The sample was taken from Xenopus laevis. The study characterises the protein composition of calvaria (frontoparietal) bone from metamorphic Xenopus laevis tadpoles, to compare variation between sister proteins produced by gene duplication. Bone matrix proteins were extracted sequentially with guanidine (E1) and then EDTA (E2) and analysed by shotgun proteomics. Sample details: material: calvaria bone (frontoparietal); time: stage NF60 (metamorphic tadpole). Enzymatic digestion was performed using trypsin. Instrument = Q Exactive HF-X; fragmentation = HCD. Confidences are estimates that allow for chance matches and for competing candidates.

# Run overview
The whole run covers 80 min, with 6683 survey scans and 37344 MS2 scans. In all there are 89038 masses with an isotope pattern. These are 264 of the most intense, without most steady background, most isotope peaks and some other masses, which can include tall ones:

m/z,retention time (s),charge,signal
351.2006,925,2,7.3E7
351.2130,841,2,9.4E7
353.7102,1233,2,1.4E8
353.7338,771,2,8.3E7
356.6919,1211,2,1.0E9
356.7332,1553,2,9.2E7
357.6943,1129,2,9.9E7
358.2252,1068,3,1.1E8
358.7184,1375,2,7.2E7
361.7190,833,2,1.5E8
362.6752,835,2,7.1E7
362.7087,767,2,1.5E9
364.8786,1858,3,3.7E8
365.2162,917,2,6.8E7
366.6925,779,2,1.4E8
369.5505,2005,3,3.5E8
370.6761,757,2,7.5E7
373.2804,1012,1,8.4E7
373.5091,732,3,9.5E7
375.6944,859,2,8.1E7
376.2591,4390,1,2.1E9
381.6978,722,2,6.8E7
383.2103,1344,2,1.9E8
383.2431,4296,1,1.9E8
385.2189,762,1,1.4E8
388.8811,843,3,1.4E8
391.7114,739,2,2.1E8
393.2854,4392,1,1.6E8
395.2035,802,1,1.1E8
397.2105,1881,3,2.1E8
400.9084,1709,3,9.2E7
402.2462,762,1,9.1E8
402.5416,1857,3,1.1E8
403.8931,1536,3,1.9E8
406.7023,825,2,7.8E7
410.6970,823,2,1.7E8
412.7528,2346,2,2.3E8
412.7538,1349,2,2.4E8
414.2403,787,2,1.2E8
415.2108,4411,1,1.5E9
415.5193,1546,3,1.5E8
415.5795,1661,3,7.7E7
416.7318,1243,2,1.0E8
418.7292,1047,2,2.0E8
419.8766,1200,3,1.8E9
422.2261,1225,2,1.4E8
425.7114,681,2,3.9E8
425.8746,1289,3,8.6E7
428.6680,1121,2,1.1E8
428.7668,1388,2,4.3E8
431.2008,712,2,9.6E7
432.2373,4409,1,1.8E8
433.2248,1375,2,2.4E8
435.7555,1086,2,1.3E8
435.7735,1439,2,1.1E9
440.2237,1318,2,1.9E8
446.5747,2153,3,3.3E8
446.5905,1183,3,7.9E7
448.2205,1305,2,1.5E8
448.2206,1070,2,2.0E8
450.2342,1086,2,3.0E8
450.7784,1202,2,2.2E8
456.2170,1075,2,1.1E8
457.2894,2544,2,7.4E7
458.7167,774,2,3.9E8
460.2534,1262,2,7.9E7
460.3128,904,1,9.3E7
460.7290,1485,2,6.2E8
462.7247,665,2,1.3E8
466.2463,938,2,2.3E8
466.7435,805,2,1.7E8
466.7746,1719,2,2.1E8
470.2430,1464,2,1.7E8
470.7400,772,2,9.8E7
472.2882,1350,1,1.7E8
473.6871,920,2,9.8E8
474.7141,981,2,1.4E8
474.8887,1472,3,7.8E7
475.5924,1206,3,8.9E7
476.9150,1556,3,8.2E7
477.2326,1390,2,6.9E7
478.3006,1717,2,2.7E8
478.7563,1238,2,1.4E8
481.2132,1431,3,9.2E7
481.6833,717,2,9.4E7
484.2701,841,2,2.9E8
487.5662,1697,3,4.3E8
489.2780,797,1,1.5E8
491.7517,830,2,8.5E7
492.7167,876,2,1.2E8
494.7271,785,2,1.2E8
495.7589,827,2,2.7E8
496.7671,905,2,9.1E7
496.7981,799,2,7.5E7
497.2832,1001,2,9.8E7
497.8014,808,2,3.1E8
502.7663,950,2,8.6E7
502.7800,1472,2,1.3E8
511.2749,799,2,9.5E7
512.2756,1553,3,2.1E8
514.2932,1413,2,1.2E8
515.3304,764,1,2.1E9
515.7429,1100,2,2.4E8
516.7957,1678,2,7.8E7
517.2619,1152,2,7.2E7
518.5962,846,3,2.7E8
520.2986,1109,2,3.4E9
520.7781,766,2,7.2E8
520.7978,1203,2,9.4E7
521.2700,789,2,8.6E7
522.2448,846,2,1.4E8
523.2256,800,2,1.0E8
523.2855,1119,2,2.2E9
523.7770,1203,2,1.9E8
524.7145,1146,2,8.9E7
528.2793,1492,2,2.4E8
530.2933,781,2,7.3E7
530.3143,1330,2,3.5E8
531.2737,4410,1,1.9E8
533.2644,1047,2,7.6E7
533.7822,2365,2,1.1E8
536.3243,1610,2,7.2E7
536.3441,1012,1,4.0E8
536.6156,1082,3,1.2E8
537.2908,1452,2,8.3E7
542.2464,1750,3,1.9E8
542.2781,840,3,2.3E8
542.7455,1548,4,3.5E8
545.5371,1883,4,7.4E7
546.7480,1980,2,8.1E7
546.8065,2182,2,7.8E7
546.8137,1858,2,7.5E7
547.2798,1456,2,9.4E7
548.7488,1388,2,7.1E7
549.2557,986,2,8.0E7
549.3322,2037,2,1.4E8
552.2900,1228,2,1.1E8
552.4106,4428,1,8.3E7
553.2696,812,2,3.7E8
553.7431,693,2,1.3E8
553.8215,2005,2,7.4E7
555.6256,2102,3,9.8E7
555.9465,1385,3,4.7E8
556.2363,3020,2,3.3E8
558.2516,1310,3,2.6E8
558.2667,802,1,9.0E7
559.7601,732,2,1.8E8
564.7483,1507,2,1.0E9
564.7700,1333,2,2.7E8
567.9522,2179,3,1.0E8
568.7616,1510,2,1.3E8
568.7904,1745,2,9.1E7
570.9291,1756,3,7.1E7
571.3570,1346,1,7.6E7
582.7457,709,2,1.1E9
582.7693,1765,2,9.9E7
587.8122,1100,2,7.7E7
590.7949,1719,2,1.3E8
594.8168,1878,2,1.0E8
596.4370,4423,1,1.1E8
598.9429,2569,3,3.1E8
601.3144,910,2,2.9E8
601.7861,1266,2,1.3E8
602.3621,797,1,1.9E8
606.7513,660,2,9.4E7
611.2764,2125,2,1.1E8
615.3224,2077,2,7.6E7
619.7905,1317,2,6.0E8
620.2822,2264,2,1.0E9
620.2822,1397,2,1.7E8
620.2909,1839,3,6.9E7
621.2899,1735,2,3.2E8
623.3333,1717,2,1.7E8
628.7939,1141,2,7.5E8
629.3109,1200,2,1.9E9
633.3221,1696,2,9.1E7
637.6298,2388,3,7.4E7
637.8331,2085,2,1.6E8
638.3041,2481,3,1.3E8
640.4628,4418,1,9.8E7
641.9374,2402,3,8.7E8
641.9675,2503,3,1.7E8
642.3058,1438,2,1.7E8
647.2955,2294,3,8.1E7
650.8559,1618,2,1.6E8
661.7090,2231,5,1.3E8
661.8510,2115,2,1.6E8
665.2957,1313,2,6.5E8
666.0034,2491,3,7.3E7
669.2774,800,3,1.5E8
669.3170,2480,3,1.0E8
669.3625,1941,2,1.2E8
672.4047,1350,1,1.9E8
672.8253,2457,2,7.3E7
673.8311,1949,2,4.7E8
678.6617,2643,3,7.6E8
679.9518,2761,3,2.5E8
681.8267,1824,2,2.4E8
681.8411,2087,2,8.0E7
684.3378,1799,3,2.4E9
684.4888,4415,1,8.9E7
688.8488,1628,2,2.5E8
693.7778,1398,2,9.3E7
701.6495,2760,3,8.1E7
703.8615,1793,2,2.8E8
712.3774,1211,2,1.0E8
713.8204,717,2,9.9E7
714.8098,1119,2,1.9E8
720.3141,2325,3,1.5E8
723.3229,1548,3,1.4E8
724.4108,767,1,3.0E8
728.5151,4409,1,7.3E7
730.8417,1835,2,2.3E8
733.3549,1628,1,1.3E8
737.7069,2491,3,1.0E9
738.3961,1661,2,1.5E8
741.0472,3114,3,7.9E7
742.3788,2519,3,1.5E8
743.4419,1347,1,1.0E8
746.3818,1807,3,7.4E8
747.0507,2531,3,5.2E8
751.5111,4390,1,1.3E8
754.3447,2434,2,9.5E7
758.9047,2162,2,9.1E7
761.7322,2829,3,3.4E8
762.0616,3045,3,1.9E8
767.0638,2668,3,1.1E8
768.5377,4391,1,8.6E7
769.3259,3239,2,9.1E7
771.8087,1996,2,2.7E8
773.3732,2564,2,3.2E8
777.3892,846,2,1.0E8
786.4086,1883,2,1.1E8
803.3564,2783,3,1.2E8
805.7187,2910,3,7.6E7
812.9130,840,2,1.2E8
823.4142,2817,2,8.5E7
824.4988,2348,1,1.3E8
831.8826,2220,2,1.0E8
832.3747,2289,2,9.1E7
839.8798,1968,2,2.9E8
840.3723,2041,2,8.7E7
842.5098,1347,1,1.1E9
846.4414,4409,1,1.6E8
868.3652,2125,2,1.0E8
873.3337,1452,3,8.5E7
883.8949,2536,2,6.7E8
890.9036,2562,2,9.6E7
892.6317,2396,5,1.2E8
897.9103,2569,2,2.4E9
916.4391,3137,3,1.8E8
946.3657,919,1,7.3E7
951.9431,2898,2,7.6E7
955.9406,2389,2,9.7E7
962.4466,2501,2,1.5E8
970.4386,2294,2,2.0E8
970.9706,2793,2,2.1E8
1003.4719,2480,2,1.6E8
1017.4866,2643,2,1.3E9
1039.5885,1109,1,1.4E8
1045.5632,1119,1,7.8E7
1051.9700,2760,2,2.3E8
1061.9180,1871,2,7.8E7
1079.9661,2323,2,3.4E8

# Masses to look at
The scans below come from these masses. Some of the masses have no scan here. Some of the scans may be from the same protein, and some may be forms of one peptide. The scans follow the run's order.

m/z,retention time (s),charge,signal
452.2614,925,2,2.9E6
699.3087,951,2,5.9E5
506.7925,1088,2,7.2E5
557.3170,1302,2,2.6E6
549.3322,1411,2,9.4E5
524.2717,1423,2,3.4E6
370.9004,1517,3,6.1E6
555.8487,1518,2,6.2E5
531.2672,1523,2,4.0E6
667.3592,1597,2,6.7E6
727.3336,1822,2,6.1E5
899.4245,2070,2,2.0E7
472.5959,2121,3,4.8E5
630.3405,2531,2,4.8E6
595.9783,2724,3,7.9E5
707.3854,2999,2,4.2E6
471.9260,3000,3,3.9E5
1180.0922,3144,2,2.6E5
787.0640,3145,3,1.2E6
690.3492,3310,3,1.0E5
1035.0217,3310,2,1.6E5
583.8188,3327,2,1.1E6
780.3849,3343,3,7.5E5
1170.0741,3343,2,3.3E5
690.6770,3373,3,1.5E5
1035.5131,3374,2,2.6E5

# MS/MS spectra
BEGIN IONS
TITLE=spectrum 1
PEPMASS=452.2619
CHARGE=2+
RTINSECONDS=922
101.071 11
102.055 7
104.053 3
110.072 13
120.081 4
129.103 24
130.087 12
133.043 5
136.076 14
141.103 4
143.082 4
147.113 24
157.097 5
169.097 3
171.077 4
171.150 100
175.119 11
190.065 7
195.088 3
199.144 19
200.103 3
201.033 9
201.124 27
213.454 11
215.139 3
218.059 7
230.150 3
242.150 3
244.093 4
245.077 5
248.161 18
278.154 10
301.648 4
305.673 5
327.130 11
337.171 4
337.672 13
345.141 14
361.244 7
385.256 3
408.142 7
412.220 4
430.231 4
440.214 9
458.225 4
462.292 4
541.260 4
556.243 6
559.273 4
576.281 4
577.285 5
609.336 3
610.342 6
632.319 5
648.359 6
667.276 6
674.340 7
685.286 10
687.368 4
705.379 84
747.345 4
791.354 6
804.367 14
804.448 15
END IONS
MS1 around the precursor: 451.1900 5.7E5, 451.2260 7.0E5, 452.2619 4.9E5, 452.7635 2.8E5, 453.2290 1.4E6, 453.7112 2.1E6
Annotation:
147.113  y1 +K
248.161  y2 +T
361.244  y3 +I
462.292  y4 +T
648.359  y6 +GE
705.379  y7 +G
804.448  y8 +V
199.144  b2 +VV
129.103  y1-H2O
130.087  y1-NH3
230.150  y2-H2O
687.368  y7-H2O
171.150  a2
157.097  internal VG
215.139  internal TI
244.093  internal GGE
345.141  internal GGET
102.055  immonium E
Best match: VVGGETITK (very high)
From: Periostin (postn.S, A0A8J0UE27)

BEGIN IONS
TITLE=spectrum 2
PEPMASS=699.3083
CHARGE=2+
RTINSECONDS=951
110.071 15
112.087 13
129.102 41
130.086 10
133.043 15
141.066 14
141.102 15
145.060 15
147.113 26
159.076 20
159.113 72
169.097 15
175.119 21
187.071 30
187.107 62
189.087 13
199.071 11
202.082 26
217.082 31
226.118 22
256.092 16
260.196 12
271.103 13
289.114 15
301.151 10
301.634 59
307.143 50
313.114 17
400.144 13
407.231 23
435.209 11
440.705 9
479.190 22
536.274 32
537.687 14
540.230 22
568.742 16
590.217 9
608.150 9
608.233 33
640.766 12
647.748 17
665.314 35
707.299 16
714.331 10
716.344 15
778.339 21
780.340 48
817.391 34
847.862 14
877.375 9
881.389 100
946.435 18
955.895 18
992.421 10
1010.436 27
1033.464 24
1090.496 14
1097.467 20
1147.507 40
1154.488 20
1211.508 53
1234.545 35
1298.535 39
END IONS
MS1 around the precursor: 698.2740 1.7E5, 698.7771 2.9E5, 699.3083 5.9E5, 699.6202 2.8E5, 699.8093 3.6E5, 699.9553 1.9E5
Annotation:
147.113  y1 +K
260.196  y2 +L
407.231  y3 +M[Oxidation]
536.274  y4 +E
665.314  y5 +E
780.340  y6 +D
881.389  y7 +T
1010.436  y8 +E
1097.467  y9 +S
1154.488  y10 +G
1211.508  y11 +G
1298.535  y12 +S
187.107  b2 +VS
301.151  b4 +GG
129.102  y1-H2O
130.086  y1-NH3
716.344  y6-CH4SO
817.391  y7-CH4SO
946.435  y8-CH4SO
992.421  y8-H2O
1033.464  y9-CH4SO
540.230  y9-H2O++
568.742  y10-H2O++
1147.507  y11-CH4SO
1234.545  y12-CH4SO
640.766  y12-H2O++
169.097  b2-H2O
226.118  b3-H2O
159.113  a2
145.060  internal SG
189.087  internal SE-CO
199.071  internal SE-H2O
202.082  internal SGG
217.082  internal SE
289.114  internal SGGS
Best match: VSGGSETDEEM[Oxidation]LK (very high)
From: Periostin (postn.S, A0A8J0UE27)

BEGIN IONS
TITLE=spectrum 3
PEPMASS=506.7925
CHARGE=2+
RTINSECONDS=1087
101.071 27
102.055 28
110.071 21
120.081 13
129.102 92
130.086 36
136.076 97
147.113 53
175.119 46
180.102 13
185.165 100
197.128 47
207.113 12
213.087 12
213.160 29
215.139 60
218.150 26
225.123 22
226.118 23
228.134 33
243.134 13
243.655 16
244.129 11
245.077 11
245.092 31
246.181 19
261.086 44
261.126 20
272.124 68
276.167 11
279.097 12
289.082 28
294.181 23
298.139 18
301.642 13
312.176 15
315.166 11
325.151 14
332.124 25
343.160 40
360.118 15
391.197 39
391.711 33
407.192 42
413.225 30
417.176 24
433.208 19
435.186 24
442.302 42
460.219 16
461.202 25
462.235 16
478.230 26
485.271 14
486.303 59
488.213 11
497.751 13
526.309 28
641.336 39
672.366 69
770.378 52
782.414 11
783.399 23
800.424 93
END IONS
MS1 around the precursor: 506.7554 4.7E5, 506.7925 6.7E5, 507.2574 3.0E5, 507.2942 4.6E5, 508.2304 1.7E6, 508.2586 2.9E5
Annotation:
175.119  y1 +R
276.167  y2 +T
486.303  y4 +PI
243.655  y4++
672.366  y6 +GE
800.424  y7 +Q
213.160  b2 +VI
782.414  y7-H2O
783.399  y7-NH3
391.711  y7-H2O++
185.165  a2
101.071  immonium Q
102.055  immonium E
Best match: VIQGEPITR (low); VIQGEPLTR (low)
Leucine and isoleucine cannot be told apart here.
From: Periostin (postn.S, A0A8J0UE27)

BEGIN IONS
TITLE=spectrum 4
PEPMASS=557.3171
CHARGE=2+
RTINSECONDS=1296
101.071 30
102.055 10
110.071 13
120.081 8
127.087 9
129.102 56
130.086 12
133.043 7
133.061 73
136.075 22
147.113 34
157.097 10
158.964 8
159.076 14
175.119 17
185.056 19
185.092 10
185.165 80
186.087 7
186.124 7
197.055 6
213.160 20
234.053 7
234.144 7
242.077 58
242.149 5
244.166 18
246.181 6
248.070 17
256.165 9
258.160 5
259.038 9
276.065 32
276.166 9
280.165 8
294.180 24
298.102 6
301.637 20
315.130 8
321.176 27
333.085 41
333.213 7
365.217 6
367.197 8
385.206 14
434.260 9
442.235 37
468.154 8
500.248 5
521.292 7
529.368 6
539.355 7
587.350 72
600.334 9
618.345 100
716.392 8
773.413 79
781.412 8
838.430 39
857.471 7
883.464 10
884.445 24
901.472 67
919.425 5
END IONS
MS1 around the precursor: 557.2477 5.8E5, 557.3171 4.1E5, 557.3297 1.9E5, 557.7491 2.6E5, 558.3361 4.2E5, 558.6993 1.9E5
Annotation:
175.119  y1 +R
276.166  y2 +T
587.350  y5 +PTL
294.180  y5++
716.392  y6 +E
773.413  y7 +G
901.472  y8 +Q
213.160  b2 +VI
883.464  y8-H2O
884.445  y8-NH3
442.235  y8-H2O++
185.165  a2
315.130  internal QGE
101.071  immonium Q
102.055  immonium E
Best match: VIQGEPTLTR (very high)
From: Periostin (postn.S, A0A8J0UE27)
Likely interfering peptide: DC[Carbamidomethyl]GYPSISSK (2+, m/z 557.25): y1 147.113, y2 234.144, b2 276.065, y3 321.176, b3 333.085, y4 434.260, y5 521.292, y6 618.345, y7 781.412, y8 838.430

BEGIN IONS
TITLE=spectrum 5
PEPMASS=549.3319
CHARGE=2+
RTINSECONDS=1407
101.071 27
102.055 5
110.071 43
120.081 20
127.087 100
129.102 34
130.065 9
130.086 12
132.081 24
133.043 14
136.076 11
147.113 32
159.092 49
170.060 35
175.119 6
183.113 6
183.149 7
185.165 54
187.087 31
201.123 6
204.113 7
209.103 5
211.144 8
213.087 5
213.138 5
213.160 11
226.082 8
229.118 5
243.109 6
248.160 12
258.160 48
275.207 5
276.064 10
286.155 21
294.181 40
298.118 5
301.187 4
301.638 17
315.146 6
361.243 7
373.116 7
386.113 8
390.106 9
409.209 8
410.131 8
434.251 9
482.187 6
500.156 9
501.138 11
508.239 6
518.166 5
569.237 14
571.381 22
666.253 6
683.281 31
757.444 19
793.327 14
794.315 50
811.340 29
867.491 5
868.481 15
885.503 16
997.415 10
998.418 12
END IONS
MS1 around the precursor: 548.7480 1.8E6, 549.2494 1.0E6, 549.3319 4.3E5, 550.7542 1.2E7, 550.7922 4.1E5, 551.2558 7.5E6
Annotation:
147.113  y1 +K
248.160  y2 +T
361.243  y3 +I
571.381  y5 +PI
757.444  y7 +GE
885.503  y8 +Q
213.160  b2 +VI
129.102  y1-H2O
130.086  y1-NH3
867.491  y8-H2O
868.481  y8-NH3
434.251  y8-H2O++
185.165  a2
101.071  immonium Q
102.055  immonium E
Best match: VIQGEPIITK (high)
From: Periostin (postn.S, A0A8J0UE27)
Likely interfering peptide: VWQNC[Carbamidomethyl]DFK (2+, m/z 548.75): b2 286.155, y2 294.181, y3 409.209, y4 569.237, y5 683.281, y6 811.340, y7 997.415

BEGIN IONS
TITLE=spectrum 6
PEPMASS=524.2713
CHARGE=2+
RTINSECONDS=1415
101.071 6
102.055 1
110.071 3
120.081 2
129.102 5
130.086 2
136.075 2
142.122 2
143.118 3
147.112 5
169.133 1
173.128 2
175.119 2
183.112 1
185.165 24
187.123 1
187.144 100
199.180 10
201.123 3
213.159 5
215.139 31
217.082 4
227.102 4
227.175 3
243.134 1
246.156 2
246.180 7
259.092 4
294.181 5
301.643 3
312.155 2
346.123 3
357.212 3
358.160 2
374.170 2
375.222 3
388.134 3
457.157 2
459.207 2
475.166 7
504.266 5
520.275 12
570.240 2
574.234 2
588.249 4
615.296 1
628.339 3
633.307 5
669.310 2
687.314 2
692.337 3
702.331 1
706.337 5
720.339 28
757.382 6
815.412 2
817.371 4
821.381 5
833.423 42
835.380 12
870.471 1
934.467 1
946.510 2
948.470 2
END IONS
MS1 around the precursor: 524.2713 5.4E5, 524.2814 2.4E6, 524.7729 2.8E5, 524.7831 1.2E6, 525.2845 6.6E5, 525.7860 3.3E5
Annotation:
147.112  y1 +K
294.181  y2 +F
520.275  y4 +PE
706.337  y6 +GE
835.380  y7 +E
948.470  y8 +I
213.159  b2 +VI
129.102  y1-H2O
130.086  y1-NH3
817.371  y7-H2O
185.165  a2
102.055  immonium E
120.081  immonium F
Best match: VIEGEPEFK (very high)
From: Periostin (postn.S, A0A8J0UE27)

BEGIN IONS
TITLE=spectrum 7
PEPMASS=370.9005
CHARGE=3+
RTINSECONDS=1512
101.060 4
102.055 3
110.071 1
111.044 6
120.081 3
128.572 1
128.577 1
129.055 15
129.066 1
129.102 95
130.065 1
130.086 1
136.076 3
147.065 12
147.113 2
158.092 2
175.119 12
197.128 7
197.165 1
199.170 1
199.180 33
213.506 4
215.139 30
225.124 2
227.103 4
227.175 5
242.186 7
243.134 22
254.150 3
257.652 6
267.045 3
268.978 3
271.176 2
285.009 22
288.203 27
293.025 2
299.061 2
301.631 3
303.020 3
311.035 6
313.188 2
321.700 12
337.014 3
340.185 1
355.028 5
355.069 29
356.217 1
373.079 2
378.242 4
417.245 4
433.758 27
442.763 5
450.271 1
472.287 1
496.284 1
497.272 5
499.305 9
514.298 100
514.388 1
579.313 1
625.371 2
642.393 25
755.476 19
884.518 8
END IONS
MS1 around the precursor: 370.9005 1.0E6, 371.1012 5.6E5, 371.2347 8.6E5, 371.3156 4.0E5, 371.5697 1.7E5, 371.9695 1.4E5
Annotation:
175.119  y1 +R
288.203  y2 +I
417.245  y3 +E
514.298  y4 +P
257.652  y4++
642.393  y5 +K
321.700  y5++
755.476  y6 +I
378.242  y6++
884.518  y7 +E
442.763  y7++
499.305  y8++ +I
227.175  b2 +II
356.217  b3 +E
158.092  y1-NH3
271.176  y2-NH3
496.284  y4-H2O
497.272  y4-NH3
625.371  y5-NH3
313.188  y5-NH3++
433.758  y7-H2O++
199.180  a2
215.139  internal IE-CO
225.124  internal IE-H2O
227.103  internal PE
242.186  internal IK
243.134  internal IE
340.185  internal PEI
102.055  immonium E
Best match: IIEIKPEIR (very high)
From: Periostin (postn.S, A0A8J0UE27)

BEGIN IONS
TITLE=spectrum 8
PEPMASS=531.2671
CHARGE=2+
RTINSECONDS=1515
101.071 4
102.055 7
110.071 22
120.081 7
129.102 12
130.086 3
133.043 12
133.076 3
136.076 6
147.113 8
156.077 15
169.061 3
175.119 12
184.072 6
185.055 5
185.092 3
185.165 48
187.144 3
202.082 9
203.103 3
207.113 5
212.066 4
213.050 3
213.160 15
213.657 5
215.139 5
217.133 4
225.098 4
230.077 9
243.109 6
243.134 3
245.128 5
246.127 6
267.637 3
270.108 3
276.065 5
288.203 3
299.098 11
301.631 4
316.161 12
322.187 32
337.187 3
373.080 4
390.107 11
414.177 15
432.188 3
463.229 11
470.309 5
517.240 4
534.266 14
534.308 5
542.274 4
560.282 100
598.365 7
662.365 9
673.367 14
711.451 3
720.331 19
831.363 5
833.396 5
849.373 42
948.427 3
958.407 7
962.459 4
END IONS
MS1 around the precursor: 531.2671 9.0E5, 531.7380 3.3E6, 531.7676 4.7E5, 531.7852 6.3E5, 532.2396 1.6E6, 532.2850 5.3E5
Annotation:
175.119  y1 +R
322.187  y2 +F
534.266  y4 +PD
267.637  y4++
720.331  y6 +GE
849.373  y7 +E
962.459  y8 +I
213.160  b2 +VI
517.240  y4-NH3
831.363  y7-H2O
185.165  a2
102.055  immonium E
120.081  immonium F
Best match: VIEGEPDFR (very high)
From: Periostin (postn.S, A0A8J0UE27)

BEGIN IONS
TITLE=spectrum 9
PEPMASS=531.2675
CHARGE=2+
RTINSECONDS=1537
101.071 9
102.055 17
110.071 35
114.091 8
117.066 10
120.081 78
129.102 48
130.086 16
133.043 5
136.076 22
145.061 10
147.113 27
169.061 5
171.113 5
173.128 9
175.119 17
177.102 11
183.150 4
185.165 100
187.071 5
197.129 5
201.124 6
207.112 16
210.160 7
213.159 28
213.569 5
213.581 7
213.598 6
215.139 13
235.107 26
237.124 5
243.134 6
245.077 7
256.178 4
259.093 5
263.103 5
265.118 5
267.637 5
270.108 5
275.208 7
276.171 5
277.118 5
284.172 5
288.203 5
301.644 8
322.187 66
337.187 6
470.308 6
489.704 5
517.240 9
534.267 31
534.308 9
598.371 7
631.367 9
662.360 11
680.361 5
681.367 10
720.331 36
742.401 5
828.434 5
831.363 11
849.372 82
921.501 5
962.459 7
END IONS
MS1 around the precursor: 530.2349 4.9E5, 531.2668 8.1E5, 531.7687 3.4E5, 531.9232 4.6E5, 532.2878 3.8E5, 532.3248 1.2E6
The same precursor as scan 8 and at about the same time. Recurring here: that scan's b2, y1, y2, y4, y4++, y6, y7 and y8.
Annotation:
175.119  y1 +R
322.187  y2 +F
534.267  y4 +PD
267.637  y4++
720.331  y6 +GE
849.372  y7 +E
962.459  y8 +I
213.159  b2 +VI
517.240  y4-NH3
831.363  y7-H2O
185.165  a2
169.061  internal EG-H2O
187.071  internal EG
215.139  internal IE-CO
235.107  internal DF-CO
243.134  internal IE
263.103  internal DF
102.055  immonium E
120.081  immonium F
Best match: VIEGEPDFR (very high)
From: Periostin (postn.S, A0A8J0UE27)

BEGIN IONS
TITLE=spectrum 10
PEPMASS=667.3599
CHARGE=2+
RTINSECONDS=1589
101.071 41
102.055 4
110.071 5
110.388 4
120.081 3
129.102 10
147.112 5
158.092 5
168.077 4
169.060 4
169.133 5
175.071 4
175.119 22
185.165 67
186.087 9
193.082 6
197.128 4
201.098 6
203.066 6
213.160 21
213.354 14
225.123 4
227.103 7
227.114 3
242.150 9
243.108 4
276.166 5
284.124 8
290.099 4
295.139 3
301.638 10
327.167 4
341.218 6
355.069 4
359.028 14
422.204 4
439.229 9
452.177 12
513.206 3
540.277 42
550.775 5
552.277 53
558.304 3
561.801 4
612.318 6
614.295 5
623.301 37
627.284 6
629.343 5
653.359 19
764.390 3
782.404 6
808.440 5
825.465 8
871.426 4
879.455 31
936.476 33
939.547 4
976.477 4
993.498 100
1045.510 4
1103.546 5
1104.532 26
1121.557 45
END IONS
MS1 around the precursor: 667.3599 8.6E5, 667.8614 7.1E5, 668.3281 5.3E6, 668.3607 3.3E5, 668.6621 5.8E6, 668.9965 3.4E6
Annotation:
175.119  y1 +R
276.166  y2 +T
439.229  y3 +Y
540.277  y4 +T
653.359  y5 +I
782.404  y6 +E
879.455  y7 +P
936.476  y8 +G
993.498  y9 +G
1121.557  y10 +Q
213.160  b2 +VI
341.218  b3 +Q
158.092  y1-NH3
422.204  y3-NH3
764.390  y6-H2O
976.477  y9-NH3
1103.546  y10-H2O
1104.532  y10-NH3
552.277  y10-H2O++
185.165  a2
186.087  internal QG
227.103  internal PE
242.150  internal IQ
243.108  internal QGG
284.124  internal GPE
101.071  immonium Q
102.055  immonium E
Best match: VIQGGPEITYTR (very high)
From: Periostin (postn.S, A0A8J0UE27)

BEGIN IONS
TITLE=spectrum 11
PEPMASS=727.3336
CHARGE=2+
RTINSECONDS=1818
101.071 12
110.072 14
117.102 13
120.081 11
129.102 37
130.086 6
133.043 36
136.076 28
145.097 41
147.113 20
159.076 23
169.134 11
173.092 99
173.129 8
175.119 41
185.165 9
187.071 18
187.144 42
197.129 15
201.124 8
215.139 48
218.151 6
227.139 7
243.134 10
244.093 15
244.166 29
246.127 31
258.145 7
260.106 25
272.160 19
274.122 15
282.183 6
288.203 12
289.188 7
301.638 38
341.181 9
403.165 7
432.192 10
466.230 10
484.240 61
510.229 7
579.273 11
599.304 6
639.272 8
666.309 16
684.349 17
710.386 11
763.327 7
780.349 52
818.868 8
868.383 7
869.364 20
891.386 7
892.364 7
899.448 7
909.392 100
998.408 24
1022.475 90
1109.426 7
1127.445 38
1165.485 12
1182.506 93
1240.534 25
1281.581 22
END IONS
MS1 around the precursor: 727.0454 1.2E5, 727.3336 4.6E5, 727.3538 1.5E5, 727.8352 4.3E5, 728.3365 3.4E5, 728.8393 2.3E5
Annotation:
175.119  y1 +R
288.203  y2 +L
579.273  y4 +C[Carbamidomethyl]M
666.309  y5 +S
780.349  y6 +N
909.392  y7 +E
1022.475  y8 +I
1182.506  y9 +C[Carbamidomethyl]
1281.581  y10 +V
173.092  b2 +TA
272.160  b3 +V
432.192  b4 +C[Carbamidomethyl]
763.327  y6-NH3
891.386  y7-H2O
892.364  y7-NH3
1165.485  y9-NH3
145.097  a2
244.166  a3
243.134  internal IE
244.093  internal EN
246.127  internal C[Carbamidomethyl]I-CO
260.106  internal VC[Carbamidomethyl]
274.122  internal C[Carbamidomethyl]I
403.165  internal C[Carbamidomethyl]IE
133.043  immonium C(cam)
Best match: TAVC[Carbamidomethyl]IENSC[Carbamidomethyl]MLR (very high)
From: Periostin (postn.S, A0A8J0UE27)
Likely interfering peptide: TLIEETEEGYDR (2+, m/z 727.84): b2 215.139, y4 510.229, y5 639.272, y7 869.364, y8 998.408, y9 1127.445, y10 1240.534

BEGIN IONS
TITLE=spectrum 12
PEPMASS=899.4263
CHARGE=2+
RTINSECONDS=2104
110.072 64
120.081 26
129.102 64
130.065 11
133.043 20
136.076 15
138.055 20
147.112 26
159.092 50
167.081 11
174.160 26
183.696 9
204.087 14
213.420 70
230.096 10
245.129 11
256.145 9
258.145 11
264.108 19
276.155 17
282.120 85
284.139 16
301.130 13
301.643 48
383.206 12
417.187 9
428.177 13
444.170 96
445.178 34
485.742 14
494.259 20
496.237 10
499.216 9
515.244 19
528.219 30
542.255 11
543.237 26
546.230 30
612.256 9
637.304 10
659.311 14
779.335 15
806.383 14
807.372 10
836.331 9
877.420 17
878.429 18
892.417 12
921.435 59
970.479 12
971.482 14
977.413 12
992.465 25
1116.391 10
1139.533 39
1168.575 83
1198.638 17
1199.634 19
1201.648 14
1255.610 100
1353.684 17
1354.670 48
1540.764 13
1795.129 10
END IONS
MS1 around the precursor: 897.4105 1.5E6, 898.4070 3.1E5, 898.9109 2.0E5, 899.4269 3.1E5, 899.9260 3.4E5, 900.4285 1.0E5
Annotation:
147.112  y1 +K
276.155  y2 +E
494.259  y4 +AF
921.435  y8
992.465  y9 +A
1139.533  y10 +F
282.120  b3 +SGH
445.178  b4 +Y
546.230  b5 +T
659.311  b6 +L
806.383  b7 +F
877.420  b8 +A
129.102  y1-H2O
258.145  y2-H2O
264.108  b3-H2O
528.219  b5-H2O
417.187  a4
428.177  internal PTND
499.216  internal PTNDA
110.072  immonium H
120.081  immonium F
136.076  immonium Y
878.429  b8 13C
Best match: SGHYTLFAPTNDAFEK (very high)
From: Periostin (postn.S, A0A8J0UE27)

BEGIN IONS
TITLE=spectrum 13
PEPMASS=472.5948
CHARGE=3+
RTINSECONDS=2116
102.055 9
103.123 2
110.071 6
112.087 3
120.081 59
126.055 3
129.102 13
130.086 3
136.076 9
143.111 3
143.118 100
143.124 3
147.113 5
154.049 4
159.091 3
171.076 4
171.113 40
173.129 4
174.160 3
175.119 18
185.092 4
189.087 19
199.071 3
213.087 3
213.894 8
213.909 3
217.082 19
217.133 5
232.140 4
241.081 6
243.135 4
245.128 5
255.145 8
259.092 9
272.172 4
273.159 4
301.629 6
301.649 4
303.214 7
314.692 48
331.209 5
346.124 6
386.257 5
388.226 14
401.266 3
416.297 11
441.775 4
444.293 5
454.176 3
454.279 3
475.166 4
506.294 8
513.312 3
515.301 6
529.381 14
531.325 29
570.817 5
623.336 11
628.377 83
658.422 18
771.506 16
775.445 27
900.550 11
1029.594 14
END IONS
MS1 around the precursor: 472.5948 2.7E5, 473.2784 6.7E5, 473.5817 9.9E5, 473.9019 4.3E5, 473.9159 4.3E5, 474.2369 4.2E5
Annotation:
175.119  y1 +R
303.214  y2 +K
416.297  y3 +L
529.381  y4 +I
658.422  y5 +E
771.506  y6 +L
386.257  y6++
900.550  y7 +E
1029.594  y8 +E
515.301  y8++
623.336  y10++ +SE
171.113  b2 +GL
441.775  y7-H2O++
506.294  y8-H2O++
570.817  y9-H2O++
143.118  a2
346.124  internal SEE
475.166  internal SEEE
102.055  immonium E
112.087  immonium R-NH3
Best match: GLSEEELEILKR (very high)
From: Periostin (postn.S, A0A8J0UE27)

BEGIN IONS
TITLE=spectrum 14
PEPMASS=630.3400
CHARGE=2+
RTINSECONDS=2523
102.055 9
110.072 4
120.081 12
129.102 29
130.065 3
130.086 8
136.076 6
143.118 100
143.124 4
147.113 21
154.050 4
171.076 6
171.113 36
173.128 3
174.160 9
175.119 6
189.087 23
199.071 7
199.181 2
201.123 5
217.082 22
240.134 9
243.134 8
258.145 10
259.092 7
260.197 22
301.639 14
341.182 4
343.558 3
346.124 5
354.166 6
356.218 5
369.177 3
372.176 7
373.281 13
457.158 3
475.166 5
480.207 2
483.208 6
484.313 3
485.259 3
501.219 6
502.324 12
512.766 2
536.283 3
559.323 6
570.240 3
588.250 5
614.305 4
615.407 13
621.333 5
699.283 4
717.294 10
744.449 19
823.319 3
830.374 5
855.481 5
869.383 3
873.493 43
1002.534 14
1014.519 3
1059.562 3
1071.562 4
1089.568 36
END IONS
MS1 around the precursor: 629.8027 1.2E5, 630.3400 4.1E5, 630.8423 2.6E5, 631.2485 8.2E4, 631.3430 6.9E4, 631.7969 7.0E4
Against scan 13, the neutral mass is about 156.10 Da lighter. Shared peaks include scan 13's b2. Shifted by that mass: scan 13's y2 to 147.113 (y1 here), y3 to 260.197 (y2 here), y4 to 373.281 (y3 here), y5 to 502.324 (y4 here), y6 to 615.407 (y5 here).
Annotation:
147.113  y1 +K
260.197  y2 +L
373.281  y3 +I
502.324  y4 +E
615.407  y5 +L
744.449  y6 +E
873.493  y7 +E
1002.534  y8 +E
1089.568  y9 +S
171.113  b2 +GL
258.145  b3 +S
129.102  y1-H2O
130.086  y1-NH3
484.313  y4-H2O
855.481  y7-H2O
1071.562  y9-H2O
536.283  y9-H2O++
240.134  b3-H2O
369.177  b4-H2O
869.383  b8-H2O
143.118  a2
621.333  p-H2O++
173.128  internal LS-CO
189.087  internal SE-CO
199.071  internal SE-H2O
201.123  internal LS
217.082  internal SE
243.134  internal EL
259.092  internal EE
346.124  internal SEE
354.166  internal EEL-H2O
356.218  internal LEI
372.176  internal EEL
475.166  internal SEEE
485.259  internal ELEI
501.219  internal EEEL
102.055  immonium E
Best match: GLSEEELEILK (very high)
From: Periostin (postn.S, A0A8J0UE27)

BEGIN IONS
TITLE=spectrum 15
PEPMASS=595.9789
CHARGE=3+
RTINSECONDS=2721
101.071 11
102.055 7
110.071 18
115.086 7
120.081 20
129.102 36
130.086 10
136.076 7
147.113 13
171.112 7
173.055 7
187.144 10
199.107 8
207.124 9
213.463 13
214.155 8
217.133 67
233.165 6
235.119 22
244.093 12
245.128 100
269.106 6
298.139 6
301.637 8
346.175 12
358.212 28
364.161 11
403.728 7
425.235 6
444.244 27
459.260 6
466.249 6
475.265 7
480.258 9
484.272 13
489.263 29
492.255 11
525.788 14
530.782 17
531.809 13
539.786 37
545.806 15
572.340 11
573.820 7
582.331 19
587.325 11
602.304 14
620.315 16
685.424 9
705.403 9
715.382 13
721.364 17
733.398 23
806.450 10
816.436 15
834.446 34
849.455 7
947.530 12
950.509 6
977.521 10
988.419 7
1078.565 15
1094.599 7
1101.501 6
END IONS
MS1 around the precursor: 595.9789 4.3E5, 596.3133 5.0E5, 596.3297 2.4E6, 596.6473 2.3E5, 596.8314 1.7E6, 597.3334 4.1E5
Annotation:
147.113  y1 +K
444.244  y4 +PAE
572.340  y5 +K
685.424  y6 +I
715.382  y12++
173.055  b2 +N[Deamidated]G
244.093  b3 +A
988.419  b9
1101.501  b10 +L
129.102  y1-H2O
130.086  y1-NH3
102.055  immonium E
110.071  immonium H
120.081  immonium F
Best match: N[Deamidated]GAIHMFSELIKPAEK (high)
From: Periostin (postn.S, A0A8J0UE27)

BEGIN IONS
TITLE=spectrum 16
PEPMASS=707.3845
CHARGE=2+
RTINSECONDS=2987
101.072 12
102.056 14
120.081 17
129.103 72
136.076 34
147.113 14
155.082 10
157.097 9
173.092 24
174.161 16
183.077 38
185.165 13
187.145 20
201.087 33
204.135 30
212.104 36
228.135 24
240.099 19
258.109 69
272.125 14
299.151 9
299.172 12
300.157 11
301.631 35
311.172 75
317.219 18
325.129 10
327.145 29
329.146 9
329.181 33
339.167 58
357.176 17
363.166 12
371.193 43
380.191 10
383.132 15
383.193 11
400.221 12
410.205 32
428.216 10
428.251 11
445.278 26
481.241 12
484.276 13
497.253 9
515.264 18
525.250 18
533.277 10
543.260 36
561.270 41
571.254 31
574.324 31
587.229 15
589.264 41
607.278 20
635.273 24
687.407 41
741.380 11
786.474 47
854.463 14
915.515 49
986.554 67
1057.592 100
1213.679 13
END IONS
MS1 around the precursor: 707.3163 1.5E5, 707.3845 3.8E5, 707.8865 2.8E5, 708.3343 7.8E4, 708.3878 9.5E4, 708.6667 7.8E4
Annotation:
147.113  y1 +K
204.135  y2 +G
317.219  y3 +L
445.278  y4 +Q
574.324  y5 +E
687.407  y6 +L
786.474  y7 +V
915.515  y8 +E
986.554  y9 +A
1057.592  y10 +A
1213.679  y12 +GV
201.087  b2 +EA
258.109  b3 +G
357.176  b4 +V
428.216  b5 +A
129.103  y1-H2O
428.251  y4-NH3
183.077  b2-H2O
240.099  b3-H2O
339.167  b4-H2O
410.205  b5-H2O
481.241  b6-H2O
102.056  a1
173.092  a2
329.181  a4
400.221  a5
157.097  internal GV
228.135  internal AGV
272.125  internal AAE
299.172  internal QLG
300.157  internal AEV
371.193  internal LEQ
484.276  internal LEQL
101.072  immonium Q
Best match: EAGVAAEVLEQLGK (very high)
From: Periostin (postn.S, A0A8J0UE27)

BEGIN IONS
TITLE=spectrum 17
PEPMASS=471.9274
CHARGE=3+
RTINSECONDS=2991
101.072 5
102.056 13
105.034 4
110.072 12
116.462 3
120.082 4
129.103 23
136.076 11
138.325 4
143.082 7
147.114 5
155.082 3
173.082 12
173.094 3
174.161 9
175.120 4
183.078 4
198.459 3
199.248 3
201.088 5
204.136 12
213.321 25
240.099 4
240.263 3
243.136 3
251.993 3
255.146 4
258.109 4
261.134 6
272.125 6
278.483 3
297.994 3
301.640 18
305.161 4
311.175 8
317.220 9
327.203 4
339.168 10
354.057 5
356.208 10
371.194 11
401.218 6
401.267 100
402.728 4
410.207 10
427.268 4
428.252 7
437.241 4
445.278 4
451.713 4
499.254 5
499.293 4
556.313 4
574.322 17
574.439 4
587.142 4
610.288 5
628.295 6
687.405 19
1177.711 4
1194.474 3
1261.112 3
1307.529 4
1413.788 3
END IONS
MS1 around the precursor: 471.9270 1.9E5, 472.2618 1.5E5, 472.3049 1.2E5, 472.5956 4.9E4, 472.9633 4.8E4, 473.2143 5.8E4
Same neutral mass as scan 16, at another charge and at about the same time. Recurring here: scan 16's b2, b3, y1, y2, y3, y4, y5 and y6.
Annotation:
147.114  y1 +K
204.136  y2 +G
317.220  y3 +L
445.278  y4 +Q
574.322  y5 +E
687.405  y6 +L
201.088  b2 +EA
258.109  b3 +G
499.254  b6 +VAA
628.295  b7 +E
129.103  y1-H2O
427.268  y4-H2O
428.252  y4-NH3
556.313  y5-H2O
183.078  b2-H2O
240.099  b3-H2O
339.168  b4-H2O
410.207  b5-H2O
610.288  b7-H2O
102.056  a1
173.094  a2
272.125  internal AAE
371.194  internal LEQ
101.072  immonium Q
Best match: EAGVAAEVLEQLGK (high)
From: Periostin (postn.S, A0A8J0UE27)

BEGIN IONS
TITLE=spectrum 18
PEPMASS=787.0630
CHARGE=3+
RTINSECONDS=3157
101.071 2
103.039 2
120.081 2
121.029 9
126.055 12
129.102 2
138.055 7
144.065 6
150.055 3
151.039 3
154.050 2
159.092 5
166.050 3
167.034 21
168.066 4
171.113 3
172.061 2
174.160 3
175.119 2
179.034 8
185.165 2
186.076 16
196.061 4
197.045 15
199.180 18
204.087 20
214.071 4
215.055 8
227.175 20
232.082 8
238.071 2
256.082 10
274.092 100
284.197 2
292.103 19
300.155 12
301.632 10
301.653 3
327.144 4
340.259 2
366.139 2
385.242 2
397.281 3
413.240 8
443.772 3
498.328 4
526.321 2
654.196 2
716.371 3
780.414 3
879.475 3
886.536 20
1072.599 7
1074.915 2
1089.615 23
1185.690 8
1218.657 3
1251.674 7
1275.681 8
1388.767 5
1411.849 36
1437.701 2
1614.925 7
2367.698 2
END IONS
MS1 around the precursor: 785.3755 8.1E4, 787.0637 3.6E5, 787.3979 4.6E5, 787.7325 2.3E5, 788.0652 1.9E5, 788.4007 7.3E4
Annotation:
175.119  y1 +R
886.536  y8
443.772  y8++
1072.599  y10 +GE
1185.690  y11 +I
227.175  b2 +II
340.259  b3 +I
397.281  b4 +G
526.321  b5 +E
199.180  a2
498.328  a5
138.055  HexNAc fragment
144.065  HexNAc fragment
168.066  HexNAc-2H2O
186.076  HexNAc-H2O
204.087  HexNAc
274.092  NeuAc-H2O
292.103  NeuAc
366.139  HexHexNAc
1411.849  Y0
1614.925  Y1
171.113  internal IG
284.197  internal IIG
300.155  internal IGE
413.240  internal IIGE
Best match: IIIGEPIVTTVTR plus O-linked sugar of composition HexNAc1Hex1NeuAc2 (+947.323 Da), site not determined (high)
From: Periostin (postn.S, A0A8J0UE27)

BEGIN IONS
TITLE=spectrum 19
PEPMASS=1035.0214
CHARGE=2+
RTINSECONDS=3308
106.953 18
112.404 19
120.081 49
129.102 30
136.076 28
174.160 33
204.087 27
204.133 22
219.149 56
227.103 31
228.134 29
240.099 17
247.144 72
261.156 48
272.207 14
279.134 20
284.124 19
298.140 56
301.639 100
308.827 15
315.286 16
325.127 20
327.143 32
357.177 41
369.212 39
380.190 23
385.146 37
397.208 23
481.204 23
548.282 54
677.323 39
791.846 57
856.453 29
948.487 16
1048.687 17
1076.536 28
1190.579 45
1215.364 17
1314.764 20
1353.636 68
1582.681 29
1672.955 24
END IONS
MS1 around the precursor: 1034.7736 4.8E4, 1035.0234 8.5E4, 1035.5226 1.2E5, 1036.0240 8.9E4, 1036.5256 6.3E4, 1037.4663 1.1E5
Annotation:
204.133  y2 +GK
261.156  y3 +G
548.282  y5 +TW
677.323  y6 +E
1076.536  y10
1190.579  y11 +N
1353.636  y12 +Y
247.144  b2 +FV
129.102  y1-H2O
219.149  a2
357.177  internal LNE
120.081  immonium F
136.076  immonium Y
Best match: FVLNELYNGQTLETWGGK (high)
From: Periostin (postn.S, A0A8J0UE27)

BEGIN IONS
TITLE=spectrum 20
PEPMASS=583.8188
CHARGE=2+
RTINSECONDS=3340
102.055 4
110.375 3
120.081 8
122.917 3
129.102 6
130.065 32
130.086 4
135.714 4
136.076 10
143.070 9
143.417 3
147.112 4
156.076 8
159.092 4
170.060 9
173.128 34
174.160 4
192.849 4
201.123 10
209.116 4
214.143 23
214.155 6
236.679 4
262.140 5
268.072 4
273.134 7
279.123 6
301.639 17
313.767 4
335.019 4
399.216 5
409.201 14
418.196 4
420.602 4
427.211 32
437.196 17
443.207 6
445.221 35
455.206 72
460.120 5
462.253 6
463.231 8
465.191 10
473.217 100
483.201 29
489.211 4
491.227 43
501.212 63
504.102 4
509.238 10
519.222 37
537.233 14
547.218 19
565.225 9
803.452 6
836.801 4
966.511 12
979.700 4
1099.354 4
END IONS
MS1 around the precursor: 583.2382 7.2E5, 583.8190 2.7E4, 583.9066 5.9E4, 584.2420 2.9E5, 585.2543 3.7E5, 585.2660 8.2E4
Annotation:
147.112  y1 +K
262.140  y2 +D
462.253  y4 +SL
803.452  y7 +DLL
966.511  y8 +Y
201.123  b2 +SL
129.102  y1-H2O
130.086  y1-NH3
173.128  a2
136.076  immonium Y
Best match: SLYDLLSLDK (very high)
From: Periostin (postn.S, A0A8J0UE27)

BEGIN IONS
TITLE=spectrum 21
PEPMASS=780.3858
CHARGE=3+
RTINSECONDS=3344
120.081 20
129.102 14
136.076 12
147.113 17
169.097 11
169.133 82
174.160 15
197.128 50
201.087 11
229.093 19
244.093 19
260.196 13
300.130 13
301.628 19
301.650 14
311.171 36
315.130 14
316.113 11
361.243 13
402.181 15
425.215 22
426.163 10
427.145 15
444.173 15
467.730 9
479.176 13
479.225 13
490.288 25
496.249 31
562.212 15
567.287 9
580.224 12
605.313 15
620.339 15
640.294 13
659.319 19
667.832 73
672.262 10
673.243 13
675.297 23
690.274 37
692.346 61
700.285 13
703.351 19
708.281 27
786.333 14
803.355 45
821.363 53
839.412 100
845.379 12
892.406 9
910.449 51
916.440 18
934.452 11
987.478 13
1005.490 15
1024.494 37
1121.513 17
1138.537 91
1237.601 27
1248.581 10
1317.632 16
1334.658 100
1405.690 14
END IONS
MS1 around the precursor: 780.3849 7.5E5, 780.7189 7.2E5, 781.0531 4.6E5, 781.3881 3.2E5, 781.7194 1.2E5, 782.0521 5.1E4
Annotation:
147.113  y1 +K
260.196  y2 +L
361.243  y3 +T
490.288  y4 +Q[Deamidated]
605.313  y5 +D
692.346  y6 +S
839.412  y7 +F
910.449  y8 +A
1024.494  y9 +N
1138.537  y10 +N
1237.601  y11 +V
1334.658  y12 +P
667.832  y12++
1405.690  y13 +A
703.351  y13++
244.093  b2 +QD
315.130  b3 +A
444.173  b4 +E
708.281  b6 +YT
821.363  b7 +L
934.452  b8 +L
1005.490  b9 +A
129.102  y1-H2O
1121.513  y10-NH3
1317.632  y12-NH3
659.319  y12-NH3++
426.163  b4-H2O
427.145  b4-NH3
690.274  b6-H2O
803.355  b7-H2O
916.440  b8-H2O
987.478  b9-H2O
169.097  internal AP
169.133  internal PV-CO
197.128  internal PV
201.087  internal AE
229.093  internal NN
300.130  internal NNA
311.171  internal PVN
316.113  internal DAE
425.215  internal PVNN
479.176  internal DAEY
496.249  internal PVNNA
120.081  immonium F
136.076  immonium Y
Best match: QDAEYTLLAPVNNAFSDQ[Deamidated]TLK (very high)
From: Periostin (postn.S, A0A8J0UE27)

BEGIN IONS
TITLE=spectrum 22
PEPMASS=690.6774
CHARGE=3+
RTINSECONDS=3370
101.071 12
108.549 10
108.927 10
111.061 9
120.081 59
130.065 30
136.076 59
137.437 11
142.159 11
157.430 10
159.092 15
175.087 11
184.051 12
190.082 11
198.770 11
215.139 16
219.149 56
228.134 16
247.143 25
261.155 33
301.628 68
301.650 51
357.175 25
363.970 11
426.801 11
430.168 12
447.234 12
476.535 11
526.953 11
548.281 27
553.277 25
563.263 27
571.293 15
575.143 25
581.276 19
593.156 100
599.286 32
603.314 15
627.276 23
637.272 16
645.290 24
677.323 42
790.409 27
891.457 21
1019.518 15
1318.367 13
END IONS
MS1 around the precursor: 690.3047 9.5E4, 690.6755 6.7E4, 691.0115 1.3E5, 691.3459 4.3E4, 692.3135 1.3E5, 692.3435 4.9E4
Compared with scan 19, this peptide measures about 0.98 Da heavier. The peaks in common include that scan's b2, y3, y5 and y6.
Annotation:
261.155  y3 +GGK
447.234  y4 +W
548.281  y5 +T
677.323  y6 +E
790.409  y7 +L
891.457  y8 +T
1019.518  y9 +Q
247.143  b2 +FV
603.314  b5 +LNE
219.149  a2
357.175  internal LNE
101.071  immonium Q
120.081  immonium F
136.076  immonium Y
159.092  immonium W
Best match: FVLNELYN[Deamidated]GQTLETWGGK (high)
From: Periostin (postn.S, A0A8J0UE27)

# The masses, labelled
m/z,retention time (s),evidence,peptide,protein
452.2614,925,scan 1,VVGGETITK,postn.S
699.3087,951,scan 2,VSGGSETDEEM[Oxidation]LK,postn.S
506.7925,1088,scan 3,VIQGEPITR (I or L uncertain),postn.S
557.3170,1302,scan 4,VIQGEPTLTR,postn.S
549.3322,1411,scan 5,VIQGEPIITK,postn.S
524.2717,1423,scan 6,VIEGEPEFK,postn.S
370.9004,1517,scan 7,IIEIKPEIR,postn.S
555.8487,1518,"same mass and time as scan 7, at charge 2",IIEIKPEIR,postn.S
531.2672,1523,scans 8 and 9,VIEGEPDFR,postn.S
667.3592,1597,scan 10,VIQGGPEITYTR,postn.S
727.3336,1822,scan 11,TAVC[Carbamidomethyl]IENSC[Carbamidomethyl]MLR,postn.S
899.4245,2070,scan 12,SGHYTLFAPTNDAFEK,postn.S
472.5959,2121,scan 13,GLSEEELEILKR,postn.S
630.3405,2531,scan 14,GLSEEELEILK,postn.S
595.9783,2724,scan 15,N[Deamidated]GAIHMFSELIKPAEK,postn.S
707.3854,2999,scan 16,EAGVAAEVLEQLGK,postn.S
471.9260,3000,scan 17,EAGVAAEVLEQLGK,postn.S
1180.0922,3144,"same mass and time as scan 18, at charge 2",IIIGEPIVTTVTR with O-linked sugar of composition HexNAc1Hex1NeuAc2 (+947.323 Da) (unlocalised),postn.S
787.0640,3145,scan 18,IIIGEPIVTTVTR with O-linked sugar of composition HexNAc1Hex1NeuAc2 (+947.323 Da) (unlocalised),postn.S
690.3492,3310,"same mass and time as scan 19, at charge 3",FVLNELYNGQTLETWGGK,postn.S
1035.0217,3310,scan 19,FVLNELYNGQTLETWGGK,postn.S
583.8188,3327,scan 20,SLYDLLSLDK,postn.S
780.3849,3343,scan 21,QDAEYTLLAPVNNAFSDQ[Deamidated]TLK,postn.S
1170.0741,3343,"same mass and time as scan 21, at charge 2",QDAEYTLLAPVNNAFSDQ[Deamidated]TLK,postn.S
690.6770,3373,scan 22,FVLNELYN[Deamidated]GQTLETWGGK,postn.S
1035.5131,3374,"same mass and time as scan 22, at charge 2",FVLNELYN[Deamidated]GQTLETWGGK,postn.S

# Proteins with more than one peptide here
- Scans 1, 2, 3, 4, 5, 6, 7, 8, 9, 10, 11, 12, 13, 14, 15, 16, 17, 18, 19, 20, 21 and 22: 19 peptides of Periostin (postn.S, A0A8J0UE27). These scans cover residues 254-283, 401-421, 440-457, 466-477, 484-509, 545-556, 675-705, 719-727, 772-780, 837-846, 850-858, 903-912 and 936-960 of its 1044 residues.